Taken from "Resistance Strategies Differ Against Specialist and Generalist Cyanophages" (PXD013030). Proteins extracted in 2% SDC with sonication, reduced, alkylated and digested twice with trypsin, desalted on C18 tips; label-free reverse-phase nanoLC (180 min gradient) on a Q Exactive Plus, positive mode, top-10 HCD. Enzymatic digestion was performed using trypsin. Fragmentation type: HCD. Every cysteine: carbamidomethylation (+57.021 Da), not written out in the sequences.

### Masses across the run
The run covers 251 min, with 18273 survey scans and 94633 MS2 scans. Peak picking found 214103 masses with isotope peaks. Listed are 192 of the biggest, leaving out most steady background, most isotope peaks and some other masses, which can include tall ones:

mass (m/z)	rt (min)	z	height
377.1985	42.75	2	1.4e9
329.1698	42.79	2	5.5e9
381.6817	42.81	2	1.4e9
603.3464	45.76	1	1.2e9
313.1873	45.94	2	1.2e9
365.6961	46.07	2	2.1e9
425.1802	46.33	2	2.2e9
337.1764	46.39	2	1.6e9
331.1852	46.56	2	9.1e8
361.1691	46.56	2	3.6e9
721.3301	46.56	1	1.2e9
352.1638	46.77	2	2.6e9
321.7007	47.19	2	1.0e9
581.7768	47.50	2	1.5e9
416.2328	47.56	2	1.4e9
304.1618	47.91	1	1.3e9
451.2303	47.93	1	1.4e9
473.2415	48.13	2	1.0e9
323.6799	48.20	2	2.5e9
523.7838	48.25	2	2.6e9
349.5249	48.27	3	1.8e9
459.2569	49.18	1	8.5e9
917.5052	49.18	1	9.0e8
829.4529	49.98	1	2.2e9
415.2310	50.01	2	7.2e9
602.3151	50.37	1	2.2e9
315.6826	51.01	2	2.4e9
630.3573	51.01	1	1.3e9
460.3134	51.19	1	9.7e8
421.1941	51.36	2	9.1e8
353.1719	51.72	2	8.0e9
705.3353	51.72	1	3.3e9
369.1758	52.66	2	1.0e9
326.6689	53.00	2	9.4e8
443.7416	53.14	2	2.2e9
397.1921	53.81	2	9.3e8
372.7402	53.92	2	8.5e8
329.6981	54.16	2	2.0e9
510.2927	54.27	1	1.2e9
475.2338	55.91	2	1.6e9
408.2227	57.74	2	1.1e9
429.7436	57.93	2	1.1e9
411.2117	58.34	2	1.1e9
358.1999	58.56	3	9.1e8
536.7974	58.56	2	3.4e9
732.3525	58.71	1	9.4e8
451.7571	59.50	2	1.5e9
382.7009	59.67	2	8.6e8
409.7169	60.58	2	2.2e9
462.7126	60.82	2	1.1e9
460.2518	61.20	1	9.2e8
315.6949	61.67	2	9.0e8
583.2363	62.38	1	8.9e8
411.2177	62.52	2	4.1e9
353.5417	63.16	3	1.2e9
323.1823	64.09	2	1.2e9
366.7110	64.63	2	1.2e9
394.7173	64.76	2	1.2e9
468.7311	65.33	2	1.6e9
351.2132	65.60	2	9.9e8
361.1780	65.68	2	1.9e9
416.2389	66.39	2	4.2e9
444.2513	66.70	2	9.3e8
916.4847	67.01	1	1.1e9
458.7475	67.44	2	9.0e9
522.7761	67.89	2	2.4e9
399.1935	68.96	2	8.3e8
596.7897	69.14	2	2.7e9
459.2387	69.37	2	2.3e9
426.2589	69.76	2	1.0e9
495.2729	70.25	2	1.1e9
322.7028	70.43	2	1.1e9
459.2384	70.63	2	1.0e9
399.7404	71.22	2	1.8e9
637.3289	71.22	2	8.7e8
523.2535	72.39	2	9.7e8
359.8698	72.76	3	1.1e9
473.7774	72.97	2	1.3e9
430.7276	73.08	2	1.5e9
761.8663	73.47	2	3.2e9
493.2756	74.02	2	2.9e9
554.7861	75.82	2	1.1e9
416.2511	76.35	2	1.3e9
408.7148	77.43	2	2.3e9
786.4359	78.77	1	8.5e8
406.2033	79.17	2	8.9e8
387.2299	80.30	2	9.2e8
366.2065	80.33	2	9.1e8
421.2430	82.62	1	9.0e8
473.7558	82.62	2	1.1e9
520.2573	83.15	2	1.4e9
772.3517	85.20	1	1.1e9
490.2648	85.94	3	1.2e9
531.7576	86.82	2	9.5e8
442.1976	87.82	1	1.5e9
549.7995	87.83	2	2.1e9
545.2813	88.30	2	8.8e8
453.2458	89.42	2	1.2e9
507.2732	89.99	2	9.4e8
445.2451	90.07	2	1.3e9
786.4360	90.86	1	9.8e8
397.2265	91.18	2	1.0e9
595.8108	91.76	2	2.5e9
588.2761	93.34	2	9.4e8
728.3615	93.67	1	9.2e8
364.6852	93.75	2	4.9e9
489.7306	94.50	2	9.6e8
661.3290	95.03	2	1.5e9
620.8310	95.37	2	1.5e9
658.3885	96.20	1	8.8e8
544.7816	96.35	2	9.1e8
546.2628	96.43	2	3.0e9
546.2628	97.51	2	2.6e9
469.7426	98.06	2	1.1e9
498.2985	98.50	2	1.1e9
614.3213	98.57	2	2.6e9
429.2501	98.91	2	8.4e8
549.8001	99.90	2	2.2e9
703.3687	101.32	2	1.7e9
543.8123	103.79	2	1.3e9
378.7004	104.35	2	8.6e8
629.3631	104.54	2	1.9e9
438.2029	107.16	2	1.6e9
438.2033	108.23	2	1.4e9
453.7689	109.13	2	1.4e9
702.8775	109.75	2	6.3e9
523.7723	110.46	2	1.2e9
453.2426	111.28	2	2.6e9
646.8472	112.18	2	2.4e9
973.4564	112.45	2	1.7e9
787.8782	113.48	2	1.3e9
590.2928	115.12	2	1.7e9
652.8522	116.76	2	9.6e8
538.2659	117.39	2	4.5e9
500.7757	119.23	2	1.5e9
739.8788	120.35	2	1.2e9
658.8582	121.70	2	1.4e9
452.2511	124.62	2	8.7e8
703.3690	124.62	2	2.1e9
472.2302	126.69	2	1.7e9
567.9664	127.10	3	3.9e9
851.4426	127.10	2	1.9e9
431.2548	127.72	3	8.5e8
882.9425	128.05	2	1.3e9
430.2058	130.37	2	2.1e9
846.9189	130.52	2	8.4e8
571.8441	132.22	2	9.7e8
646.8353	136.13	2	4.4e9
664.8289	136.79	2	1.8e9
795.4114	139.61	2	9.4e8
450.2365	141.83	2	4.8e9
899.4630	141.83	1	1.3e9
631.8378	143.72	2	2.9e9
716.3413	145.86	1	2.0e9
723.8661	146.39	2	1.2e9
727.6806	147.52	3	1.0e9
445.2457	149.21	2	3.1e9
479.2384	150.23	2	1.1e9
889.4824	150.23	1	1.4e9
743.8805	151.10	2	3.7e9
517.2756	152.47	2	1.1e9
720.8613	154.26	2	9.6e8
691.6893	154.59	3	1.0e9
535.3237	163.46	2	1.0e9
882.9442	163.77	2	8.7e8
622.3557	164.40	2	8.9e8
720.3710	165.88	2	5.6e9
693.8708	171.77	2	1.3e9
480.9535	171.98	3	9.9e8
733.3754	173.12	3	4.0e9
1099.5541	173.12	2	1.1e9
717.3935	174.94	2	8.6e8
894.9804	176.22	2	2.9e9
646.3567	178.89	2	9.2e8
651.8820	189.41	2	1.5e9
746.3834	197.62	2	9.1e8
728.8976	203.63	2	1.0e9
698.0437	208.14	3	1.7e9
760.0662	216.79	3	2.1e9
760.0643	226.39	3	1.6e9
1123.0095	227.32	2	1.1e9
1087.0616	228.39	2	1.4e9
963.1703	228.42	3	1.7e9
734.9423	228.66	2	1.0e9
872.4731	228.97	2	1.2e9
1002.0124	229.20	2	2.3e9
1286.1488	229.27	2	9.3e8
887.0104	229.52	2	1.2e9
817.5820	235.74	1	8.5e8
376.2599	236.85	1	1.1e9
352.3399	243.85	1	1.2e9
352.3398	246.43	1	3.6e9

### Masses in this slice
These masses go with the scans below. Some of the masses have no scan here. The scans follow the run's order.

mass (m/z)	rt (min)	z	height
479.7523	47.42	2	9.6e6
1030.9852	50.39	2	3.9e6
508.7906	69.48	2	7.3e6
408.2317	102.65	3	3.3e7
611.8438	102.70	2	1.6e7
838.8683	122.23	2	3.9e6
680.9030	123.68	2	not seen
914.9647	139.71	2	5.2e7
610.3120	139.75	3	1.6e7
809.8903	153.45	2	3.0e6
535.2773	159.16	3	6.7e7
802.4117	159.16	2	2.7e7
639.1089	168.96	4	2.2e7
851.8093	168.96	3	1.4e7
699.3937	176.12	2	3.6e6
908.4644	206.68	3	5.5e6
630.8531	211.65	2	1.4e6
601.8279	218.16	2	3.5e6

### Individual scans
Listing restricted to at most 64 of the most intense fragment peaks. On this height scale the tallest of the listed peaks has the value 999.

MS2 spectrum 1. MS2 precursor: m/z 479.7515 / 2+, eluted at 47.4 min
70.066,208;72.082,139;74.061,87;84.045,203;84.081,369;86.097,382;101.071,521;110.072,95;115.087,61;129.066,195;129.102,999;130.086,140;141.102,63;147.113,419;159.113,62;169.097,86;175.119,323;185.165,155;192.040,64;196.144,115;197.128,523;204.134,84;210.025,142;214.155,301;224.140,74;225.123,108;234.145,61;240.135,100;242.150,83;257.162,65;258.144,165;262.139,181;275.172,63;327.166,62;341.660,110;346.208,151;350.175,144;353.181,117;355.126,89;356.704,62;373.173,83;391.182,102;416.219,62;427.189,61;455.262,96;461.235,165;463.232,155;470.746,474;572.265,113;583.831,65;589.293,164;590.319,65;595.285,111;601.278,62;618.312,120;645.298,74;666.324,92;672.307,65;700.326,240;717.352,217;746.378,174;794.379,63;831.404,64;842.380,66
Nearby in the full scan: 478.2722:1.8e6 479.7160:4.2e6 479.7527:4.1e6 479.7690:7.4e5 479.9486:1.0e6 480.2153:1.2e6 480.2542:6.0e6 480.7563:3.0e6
Assigned peaks:
147.113	y1
275.172	y2
346.208	y3
461.235	y4
589.293	y5
717.352	y6
242.150	b2
129.102	y1-H2O
130.086	y1-NH3
257.162	y2-H2O
258.144	y2-NH3
572.265	y5-NH3
700.326	y6-NH3
350.175	y6-H2O(2+)
224.140	b2-H2O
225.123	b2-NH3
353.181	b3-NH3
595.285	b5-H2O
666.324	b6-H2O
794.379	b7-H2O
101.071	a1
214.155	a2
470.746	precursor-H2O(2+)
84.045	imm Q-NH3
84.081	imm K-NH3
86.097	imm L/I
Hits: {"QIQQDAQK": "99%"}

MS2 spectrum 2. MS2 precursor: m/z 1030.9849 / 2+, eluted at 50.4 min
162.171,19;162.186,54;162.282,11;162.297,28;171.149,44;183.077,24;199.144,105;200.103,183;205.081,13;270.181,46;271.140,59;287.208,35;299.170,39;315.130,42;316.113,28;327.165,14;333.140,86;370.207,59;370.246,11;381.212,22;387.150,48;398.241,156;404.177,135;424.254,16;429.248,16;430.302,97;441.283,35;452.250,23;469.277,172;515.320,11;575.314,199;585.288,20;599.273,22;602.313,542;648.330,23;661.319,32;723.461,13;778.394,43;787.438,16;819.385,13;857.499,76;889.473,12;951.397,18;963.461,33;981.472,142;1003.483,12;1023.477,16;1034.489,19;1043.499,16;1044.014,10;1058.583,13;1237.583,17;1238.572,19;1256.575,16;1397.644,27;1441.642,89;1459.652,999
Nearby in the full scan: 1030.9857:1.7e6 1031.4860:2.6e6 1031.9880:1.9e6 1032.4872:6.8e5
Assigned peaks: nothing assigned
Hits: unidentified

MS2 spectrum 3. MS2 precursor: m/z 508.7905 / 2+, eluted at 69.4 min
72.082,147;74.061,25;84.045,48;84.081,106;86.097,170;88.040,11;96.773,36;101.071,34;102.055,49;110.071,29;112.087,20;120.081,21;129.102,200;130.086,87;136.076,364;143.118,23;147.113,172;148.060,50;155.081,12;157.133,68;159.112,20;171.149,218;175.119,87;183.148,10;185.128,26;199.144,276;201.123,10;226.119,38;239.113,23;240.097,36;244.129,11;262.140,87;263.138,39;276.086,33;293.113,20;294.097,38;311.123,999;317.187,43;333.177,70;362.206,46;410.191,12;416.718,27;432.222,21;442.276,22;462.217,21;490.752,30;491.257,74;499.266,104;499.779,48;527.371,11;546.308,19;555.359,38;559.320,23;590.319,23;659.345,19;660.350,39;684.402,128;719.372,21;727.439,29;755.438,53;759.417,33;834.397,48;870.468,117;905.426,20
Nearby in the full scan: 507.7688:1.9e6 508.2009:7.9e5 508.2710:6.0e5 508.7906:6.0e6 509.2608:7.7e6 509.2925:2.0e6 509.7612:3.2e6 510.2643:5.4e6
Assigned peaks:
147.113	y1
262.140	y2
333.177	y3
462.217	y4
442.276	b4
555.359	b5
684.402	b6
755.438	b7
870.468	b8
129.102	y1-H2O
130.086	y1-NH3
244.129	y2-H2O
499.779	precursor-H2O(2+)
74.061	imm T
84.045	imm E-H2O
84.081	imm K-NH3
86.097	imm L/I
88.040	imm D
102.055	imm E
112.087	imm R-NH3
Hits: {"RLTALEADK": "98%"}
Looks chimeric with: LADEVTAGSR/2 at m/z 509.76, with y1 175.119, b2 185.128, y5 491.257, y7 719.372, y8 834.397, y9 905.426

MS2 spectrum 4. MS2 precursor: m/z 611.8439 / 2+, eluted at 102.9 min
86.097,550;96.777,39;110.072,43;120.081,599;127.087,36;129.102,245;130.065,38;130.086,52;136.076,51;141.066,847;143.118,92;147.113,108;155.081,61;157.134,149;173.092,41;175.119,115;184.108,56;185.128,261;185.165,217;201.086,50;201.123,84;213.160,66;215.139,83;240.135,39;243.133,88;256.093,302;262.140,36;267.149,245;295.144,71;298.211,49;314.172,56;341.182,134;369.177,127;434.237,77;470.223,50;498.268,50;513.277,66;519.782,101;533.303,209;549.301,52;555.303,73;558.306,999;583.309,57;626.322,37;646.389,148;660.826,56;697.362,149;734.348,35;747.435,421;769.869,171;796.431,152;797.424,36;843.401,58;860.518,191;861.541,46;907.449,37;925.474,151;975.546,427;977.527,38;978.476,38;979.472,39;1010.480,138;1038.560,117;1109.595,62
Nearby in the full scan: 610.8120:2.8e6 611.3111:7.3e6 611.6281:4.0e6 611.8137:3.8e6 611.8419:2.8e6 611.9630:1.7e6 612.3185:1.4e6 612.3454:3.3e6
Assigned peaks:
147.113	y1
262.140	y2
498.268	y4
626.322	y5
697.362	y6
796.431	y7
925.474	y8
1038.560	y9
519.782	y9(2+)
1109.595	y10
555.303	y10(2+)
185.128	b2
298.211	b3
129.102	y1-H2O
130.086	y1-NH3
157.134	a2
314.172	int ALE
86.097	imm L/I
110.072	imm H
Hits: {"IALEVAQHVDK": "99%"}

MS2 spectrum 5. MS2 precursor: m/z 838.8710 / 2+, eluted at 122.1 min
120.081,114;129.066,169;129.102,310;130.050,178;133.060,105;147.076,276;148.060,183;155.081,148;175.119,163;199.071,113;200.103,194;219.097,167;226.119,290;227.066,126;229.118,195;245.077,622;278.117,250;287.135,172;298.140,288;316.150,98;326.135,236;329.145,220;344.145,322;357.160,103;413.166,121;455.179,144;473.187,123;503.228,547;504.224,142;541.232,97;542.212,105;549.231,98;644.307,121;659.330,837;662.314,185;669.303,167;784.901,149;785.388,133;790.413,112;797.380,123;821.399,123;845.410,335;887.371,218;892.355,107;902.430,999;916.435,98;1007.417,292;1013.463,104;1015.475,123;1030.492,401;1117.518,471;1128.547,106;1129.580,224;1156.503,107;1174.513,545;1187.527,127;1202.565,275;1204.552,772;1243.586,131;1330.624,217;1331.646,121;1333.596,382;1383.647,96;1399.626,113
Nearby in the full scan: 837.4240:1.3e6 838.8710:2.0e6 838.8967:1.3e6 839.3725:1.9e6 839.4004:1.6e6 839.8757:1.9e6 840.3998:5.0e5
Assigned peaks:
147.076	y1
278.117	y2
503.228	y4
659.330	y5
845.410	y6
902.430	y7
1030.492	y8
1117.518	y9
1204.552	y10
1333.596	y11
245.077	b2
344.145	b3
473.187	b4
1174.513	b10
1399.626	b12
129.066	y1-H2O
130.050	y1-NH3
1013.463	y8-NH3
1187.527	y10-NH3
227.066	b2-H2O
326.135	b3-H2O
455.179	b4-H2O
542.212	b5-H2O
1156.503	b10-H2O
316.150	a3
226.119	int PQ
229.118	int VE
357.160	int PQM
Hits: {"EDVESSQGWRPQMQ": "99%"}

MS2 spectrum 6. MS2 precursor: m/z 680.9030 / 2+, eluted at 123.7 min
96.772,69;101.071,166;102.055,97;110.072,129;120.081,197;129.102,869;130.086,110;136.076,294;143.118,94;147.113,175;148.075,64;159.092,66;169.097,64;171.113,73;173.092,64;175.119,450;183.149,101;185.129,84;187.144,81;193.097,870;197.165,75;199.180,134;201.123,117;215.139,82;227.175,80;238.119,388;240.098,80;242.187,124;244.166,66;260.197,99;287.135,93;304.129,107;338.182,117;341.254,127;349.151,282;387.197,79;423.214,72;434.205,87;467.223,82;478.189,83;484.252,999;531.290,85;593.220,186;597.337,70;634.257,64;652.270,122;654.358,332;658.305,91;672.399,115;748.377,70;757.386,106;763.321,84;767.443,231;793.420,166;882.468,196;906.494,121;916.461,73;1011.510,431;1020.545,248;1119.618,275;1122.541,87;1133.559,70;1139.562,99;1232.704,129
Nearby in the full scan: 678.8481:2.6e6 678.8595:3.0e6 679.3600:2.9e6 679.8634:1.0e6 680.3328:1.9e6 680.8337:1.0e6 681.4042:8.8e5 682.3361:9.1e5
Assigned peaks:
147.113	y1
260.197	y2
793.420	y6
906.494	y7
1020.545	y8
1119.618	y9
1232.704	y10
242.187	b2
341.254	b3
129.102	y1-H2O
130.086	y1-NH3
101.071	imm Q
136.076	imm Y
Hits: {"KLVNLNYQQLK": "99%"}

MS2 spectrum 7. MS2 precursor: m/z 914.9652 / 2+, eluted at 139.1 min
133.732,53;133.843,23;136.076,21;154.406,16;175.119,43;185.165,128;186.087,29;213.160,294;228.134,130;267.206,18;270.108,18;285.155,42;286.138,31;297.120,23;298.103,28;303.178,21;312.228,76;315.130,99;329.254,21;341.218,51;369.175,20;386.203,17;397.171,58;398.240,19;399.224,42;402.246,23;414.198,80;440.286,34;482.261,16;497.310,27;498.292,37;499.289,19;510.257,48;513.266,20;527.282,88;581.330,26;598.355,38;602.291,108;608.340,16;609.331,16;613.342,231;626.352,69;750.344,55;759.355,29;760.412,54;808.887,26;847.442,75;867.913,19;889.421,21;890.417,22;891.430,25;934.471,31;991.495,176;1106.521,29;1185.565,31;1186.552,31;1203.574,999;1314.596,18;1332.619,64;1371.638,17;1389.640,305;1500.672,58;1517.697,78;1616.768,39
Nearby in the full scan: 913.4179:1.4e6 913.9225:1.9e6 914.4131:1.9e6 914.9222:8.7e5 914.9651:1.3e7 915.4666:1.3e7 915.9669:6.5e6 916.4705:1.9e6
Assigned peaks:
175.119	y1
402.246	y4
613.342	y6
760.412	y7
847.442	y8
934.471	y9
991.495	y10
1106.521	y11
1203.574	y12
602.291	y12(2+)
1332.619	y13
1389.640	y14
1517.697	y15
759.355	y15(2+)
1616.768	y16
808.887	y16(2+)
213.160	b2
312.228	b3
440.286	b4
497.310	b5
626.352	b6
1185.565	y12-H2O
1186.552	y12-NH3
1314.596	y13-H2O
1371.638	y14-H2O
1500.672	y15-NH3
750.344	y15-H2O(2+)
608.340	b6-H2O
185.165	a2
598.355	a6
186.087	int QG
228.134	int VQ
270.108	int PDG
285.155	int VQG
297.120	int QGE-H2O
315.130	int QGE
341.218	int LVQ
398.240	int LVQG
414.198	int VQGE
Hits: {"VLVQGEPDGSSFPNGGIR": "99%"}

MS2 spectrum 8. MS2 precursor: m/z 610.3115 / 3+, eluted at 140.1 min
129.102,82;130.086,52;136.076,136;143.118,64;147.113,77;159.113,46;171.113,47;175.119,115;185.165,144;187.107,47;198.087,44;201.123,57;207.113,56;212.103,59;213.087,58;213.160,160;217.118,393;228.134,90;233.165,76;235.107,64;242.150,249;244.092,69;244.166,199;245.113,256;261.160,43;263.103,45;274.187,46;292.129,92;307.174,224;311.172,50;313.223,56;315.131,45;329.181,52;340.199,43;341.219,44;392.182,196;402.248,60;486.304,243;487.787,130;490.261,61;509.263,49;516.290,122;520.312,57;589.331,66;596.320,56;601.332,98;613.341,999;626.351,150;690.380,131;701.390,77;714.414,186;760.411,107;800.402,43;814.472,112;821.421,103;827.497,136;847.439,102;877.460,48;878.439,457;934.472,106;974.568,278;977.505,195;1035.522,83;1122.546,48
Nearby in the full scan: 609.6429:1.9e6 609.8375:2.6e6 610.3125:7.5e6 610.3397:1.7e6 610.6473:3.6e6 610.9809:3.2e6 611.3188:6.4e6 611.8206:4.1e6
Same neutral mass as scan 7, at another charge. Shared peaks include that scan's b2, b6, y1, y4, y6, y7, y8 and y9.
Assigned peaks:
175.119	y1
402.248	y4
516.290	y5
613.341	y6
307.174	y6(2+)
760.411	y7
847.439	y8
934.472	y9
213.160	b2
626.351	b6
596.320	y6-NH3
185.165	a2
228.134	int GGI
315.131	int QGE
341.219	int LVQ
Hits: {"VLVQGEPDGSSFPNGGIR": "99%"}

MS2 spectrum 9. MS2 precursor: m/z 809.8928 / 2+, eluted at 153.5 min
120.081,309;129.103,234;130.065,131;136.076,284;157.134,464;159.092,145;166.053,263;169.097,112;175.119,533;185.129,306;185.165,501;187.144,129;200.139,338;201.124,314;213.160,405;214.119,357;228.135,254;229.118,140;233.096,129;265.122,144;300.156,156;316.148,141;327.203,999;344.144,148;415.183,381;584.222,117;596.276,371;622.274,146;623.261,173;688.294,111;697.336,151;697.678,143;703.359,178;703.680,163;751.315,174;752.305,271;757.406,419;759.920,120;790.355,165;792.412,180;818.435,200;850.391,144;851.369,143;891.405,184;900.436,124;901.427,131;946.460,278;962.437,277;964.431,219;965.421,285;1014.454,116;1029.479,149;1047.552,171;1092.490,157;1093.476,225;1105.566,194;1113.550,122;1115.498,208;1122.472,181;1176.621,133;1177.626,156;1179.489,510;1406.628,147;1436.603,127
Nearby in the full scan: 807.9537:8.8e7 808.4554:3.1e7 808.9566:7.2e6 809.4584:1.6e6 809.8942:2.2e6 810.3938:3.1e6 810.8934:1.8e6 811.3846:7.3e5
Assigned peaks:
166.053	y1
265.122	y2
596.276	y5
790.355	y7
891.405	y8
962.437	y9
1122.472	y10
1179.489	y11
1406.628	y13
213.160	b2
327.203	b3
201.124	y2-CH4SO
1115.498	y11-CH4SO
185.165	a2
120.081	imm F
Hits: {"LVNLGCATGHPSFVM(+15.99)": "99%"}

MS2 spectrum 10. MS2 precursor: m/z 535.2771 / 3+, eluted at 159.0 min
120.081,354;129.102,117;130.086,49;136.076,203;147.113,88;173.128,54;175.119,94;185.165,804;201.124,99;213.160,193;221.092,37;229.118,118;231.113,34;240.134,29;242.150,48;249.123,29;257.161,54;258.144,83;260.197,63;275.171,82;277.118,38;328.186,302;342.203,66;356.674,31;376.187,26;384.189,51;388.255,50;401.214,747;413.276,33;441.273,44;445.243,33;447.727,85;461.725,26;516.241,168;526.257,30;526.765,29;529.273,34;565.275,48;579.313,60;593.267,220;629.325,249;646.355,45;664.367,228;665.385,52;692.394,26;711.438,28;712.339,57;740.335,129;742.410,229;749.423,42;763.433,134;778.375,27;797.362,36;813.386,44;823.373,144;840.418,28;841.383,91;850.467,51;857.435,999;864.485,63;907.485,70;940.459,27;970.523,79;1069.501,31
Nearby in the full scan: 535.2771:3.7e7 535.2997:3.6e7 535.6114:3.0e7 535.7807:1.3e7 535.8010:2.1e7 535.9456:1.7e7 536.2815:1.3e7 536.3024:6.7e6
Assigned peaks:
147.113	y1
275.171	y2
388.255	y3
664.367	y5
763.433	y6
864.485	y7
593.267	b5
740.335	b6
841.383	b7
940.459	b8
1069.501	b9
129.102	y1-H2O
130.086	y1-NH3
257.161	y2-H2O
258.144	y2-NH3
646.355	y5-H2O
823.373	b7-H2O
461.725	b8-H2O(2+)
565.275	a5
712.339	a6
813.386	a7
529.273	precursor-H2O(3+)
376.187	int VEF
120.081	imm F
136.076	imm Y
Hits: {"YRGSEFTVEFLQK": "99%"}

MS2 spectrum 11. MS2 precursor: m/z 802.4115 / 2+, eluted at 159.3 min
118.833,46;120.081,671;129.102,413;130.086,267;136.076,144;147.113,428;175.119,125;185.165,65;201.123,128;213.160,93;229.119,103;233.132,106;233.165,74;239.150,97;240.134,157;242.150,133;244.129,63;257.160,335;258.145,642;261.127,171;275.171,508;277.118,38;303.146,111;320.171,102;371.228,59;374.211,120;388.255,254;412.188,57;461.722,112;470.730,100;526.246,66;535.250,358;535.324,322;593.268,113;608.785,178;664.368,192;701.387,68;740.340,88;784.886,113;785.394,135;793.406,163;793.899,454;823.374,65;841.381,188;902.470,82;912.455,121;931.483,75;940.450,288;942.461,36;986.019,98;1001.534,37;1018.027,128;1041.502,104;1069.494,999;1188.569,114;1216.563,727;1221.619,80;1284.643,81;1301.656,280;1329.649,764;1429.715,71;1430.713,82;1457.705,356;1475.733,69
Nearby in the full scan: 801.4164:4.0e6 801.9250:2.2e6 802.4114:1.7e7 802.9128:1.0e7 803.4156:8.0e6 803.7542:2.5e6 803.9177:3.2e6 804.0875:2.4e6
The same neutral mass as scan 10, at another charge and at about the same time. Shared peaks include that scan's b6, b7, b8, b9, y1, y2, y3 and y5.
Assigned peaks:
147.113	y1
275.171	y2
388.255	y3
535.324	y4
664.368	y5
1284.643	y11
320.171	b2
593.268	b5
740.340	b6
841.381	b7
940.450	b8
470.730	b8(2+)
1069.494	b9
535.250	b9(2+)
1216.563	b10
608.785	b10(2+)
1329.649	b11
1457.705	b12
129.102	y1-H2O
130.086	y1-NH3
257.160	y2-H2O
258.145	y2-NH3
371.228	y3-NH3
303.146	b2-NH3
823.374	b7-H2O
412.188	b7-H2O(2+)
461.722	b8-H2O(2+)
526.246	b9-H2O(2+)
912.455	a8
1041.502	a9
1188.569	a10
1301.656	a11
1429.715	a12
793.406	precursor-H2O(2+)
793.899	precursor-NH3(2+)
201.123	int TV
229.119	int VE
242.150	int LQ
277.118	int EF
120.081	imm F
136.076	imm Y
1430.713	a12 iso1
Hits: {"YRGSEFTVEFLQK": "99%"}

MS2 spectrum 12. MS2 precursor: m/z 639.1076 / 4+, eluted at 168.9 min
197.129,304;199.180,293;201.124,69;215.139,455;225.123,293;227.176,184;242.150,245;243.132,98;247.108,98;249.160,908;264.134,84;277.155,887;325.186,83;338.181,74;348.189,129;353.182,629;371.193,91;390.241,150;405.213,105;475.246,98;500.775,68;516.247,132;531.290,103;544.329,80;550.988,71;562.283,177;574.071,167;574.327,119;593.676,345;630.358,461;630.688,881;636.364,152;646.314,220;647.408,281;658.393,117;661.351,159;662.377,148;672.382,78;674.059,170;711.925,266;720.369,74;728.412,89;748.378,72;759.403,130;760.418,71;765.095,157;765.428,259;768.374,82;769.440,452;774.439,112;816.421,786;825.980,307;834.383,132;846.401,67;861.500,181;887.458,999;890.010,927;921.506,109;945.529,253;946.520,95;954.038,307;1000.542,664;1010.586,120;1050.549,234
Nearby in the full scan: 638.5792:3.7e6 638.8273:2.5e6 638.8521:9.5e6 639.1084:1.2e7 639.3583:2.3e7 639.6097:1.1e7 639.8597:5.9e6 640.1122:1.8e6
Assigned peaks:
348.189	y4
647.408	y13(2+)
711.925	y14(2+)
769.440	y15(2+)
825.980	y16(2+)
550.988	y16(3+)
861.500	y17(2+)
890.010	y18(2+)
593.676	y18(3+)
954.038	y19(2+)
636.364	y19(3+)
1010.586	y20(2+)
674.059	y20(3+)
728.412	y21(3+)
243.132	b2
371.193	b3
945.529	y19-NH3(2+)
225.123	b2-H2O
353.182	b3-H2O
516.247	b4-H2O
215.139	a2
242.150	int GAI
405.213	int LQY
Hits: {"ELQYLQGAIDEPKRPLAAIVGGSK": "90%"}

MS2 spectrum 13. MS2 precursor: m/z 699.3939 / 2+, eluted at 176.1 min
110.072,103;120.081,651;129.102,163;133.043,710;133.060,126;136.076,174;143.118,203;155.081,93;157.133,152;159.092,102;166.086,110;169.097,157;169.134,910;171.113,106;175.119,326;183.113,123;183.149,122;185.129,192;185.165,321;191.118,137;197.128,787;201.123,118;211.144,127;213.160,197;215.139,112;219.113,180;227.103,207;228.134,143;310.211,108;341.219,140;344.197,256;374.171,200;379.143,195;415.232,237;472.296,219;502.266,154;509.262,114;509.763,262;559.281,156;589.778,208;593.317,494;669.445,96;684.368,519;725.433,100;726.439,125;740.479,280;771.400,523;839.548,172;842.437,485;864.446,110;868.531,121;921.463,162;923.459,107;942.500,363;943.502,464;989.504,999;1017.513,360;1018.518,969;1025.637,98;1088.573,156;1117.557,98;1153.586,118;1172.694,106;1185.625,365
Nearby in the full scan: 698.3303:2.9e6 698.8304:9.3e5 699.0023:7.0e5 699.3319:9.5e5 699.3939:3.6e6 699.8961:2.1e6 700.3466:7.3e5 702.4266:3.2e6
Assigned peaks:
175.119	y1
684.368	y6
771.400	y7
842.437	y8
989.504	y9
1088.573	y10
1185.625	y11
593.317	y11(2+)
213.160	b2
310.211	b3
185.165	a2
344.197	int PVF
415.232	int PVFA
502.266	int PVFAS
120.081	imm F
Hits: {"VLPVFASPDSPLR": "99%"}

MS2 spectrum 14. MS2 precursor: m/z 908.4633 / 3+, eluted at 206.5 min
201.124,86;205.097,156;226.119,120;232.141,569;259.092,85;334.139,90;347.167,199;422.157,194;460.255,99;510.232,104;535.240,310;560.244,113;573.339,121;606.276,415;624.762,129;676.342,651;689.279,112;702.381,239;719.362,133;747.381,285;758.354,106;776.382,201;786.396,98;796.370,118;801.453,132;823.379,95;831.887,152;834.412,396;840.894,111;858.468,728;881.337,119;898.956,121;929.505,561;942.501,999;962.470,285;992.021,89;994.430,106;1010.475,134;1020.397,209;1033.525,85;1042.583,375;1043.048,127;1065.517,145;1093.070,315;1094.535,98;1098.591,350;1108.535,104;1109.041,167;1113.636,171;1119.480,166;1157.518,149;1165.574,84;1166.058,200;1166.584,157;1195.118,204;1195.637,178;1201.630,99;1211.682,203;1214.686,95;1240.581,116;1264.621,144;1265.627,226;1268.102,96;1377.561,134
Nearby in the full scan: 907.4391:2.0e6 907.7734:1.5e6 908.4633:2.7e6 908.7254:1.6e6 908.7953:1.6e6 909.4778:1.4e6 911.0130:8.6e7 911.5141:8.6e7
Assigned peaks: nothing assigned
Hits: no confident match

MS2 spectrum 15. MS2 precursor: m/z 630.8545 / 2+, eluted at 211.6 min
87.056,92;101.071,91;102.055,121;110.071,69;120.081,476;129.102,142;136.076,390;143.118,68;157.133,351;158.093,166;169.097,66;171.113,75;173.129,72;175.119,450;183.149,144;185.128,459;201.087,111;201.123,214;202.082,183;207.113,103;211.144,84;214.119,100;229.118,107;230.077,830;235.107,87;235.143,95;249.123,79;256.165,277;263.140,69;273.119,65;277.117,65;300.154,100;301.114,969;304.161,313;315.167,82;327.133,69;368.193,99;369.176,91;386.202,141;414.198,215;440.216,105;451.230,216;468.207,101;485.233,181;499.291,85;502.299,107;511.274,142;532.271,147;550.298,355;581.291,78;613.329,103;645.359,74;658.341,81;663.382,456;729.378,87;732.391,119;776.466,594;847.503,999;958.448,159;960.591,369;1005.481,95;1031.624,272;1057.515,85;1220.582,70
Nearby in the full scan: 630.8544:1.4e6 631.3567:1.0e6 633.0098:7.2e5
Assigned peaks: nothing assigned
Hits: no peptide assigned

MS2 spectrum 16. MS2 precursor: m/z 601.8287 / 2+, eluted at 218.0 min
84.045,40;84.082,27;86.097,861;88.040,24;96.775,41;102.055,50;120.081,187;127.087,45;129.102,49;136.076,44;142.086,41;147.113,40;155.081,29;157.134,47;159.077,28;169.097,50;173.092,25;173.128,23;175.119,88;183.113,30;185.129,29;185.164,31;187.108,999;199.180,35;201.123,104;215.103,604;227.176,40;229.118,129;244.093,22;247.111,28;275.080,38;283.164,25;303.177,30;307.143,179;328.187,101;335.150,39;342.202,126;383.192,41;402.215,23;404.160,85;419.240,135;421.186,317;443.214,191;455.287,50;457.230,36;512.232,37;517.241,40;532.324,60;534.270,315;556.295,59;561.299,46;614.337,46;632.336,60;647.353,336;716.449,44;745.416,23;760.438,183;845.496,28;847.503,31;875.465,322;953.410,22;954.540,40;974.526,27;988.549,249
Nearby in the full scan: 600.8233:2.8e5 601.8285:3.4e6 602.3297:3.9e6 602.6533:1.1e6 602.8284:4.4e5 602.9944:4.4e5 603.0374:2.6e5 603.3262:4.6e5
Assigned peaks:
147.113	y1
307.143	y2
421.186	y3
534.270	y4
647.353	y5
760.438	y6
875.465	y7
988.549	y8
215.103	b2
328.187	b3
443.214	b4
556.295	b5
129.102	y1-H2O
404.160	y3-NH3
517.241	y4-NH3
88.040	a1
187.108	a2
199.180	int IL-CO
201.123	int LD-CO
227.176	int IL
229.118	int LD
275.080	int NC
342.202	int LDI
455.287	int LDIL
84.082	imm K-NH3
86.097	imm L/I
Hits: {"DVLDILLNCK": "99%"}

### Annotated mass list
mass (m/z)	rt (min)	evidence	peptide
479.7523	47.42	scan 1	QIQQDAQK
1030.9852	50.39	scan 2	unlabelled
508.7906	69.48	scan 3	RLTALEADK
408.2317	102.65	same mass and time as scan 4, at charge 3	IALEVAQHVDK
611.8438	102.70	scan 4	IALEVAQHVDK
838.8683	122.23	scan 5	EDVESSQGWRPQMQ
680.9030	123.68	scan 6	KLVNLNYQQLK
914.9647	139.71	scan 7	VLVQGEPDGSSFPNGGIR
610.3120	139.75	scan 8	VLVQGEPDGSSFPNGGIR
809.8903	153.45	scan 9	LVNLGCATGHPSFVM(+15.99)
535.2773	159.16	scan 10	YRGSEFTVEFLQK
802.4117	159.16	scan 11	YRGSEFTVEFLQK
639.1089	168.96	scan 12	ELQYLQGAIDEPKRPLAAIVGGSK
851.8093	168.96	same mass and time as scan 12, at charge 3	ELQYLQGAIDEPKRPLAAIVGGSK
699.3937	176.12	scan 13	VLPVFASPDSPLR
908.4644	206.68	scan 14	unlabelled
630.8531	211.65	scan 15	unlabelled
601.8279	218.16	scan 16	DVLDILLNCK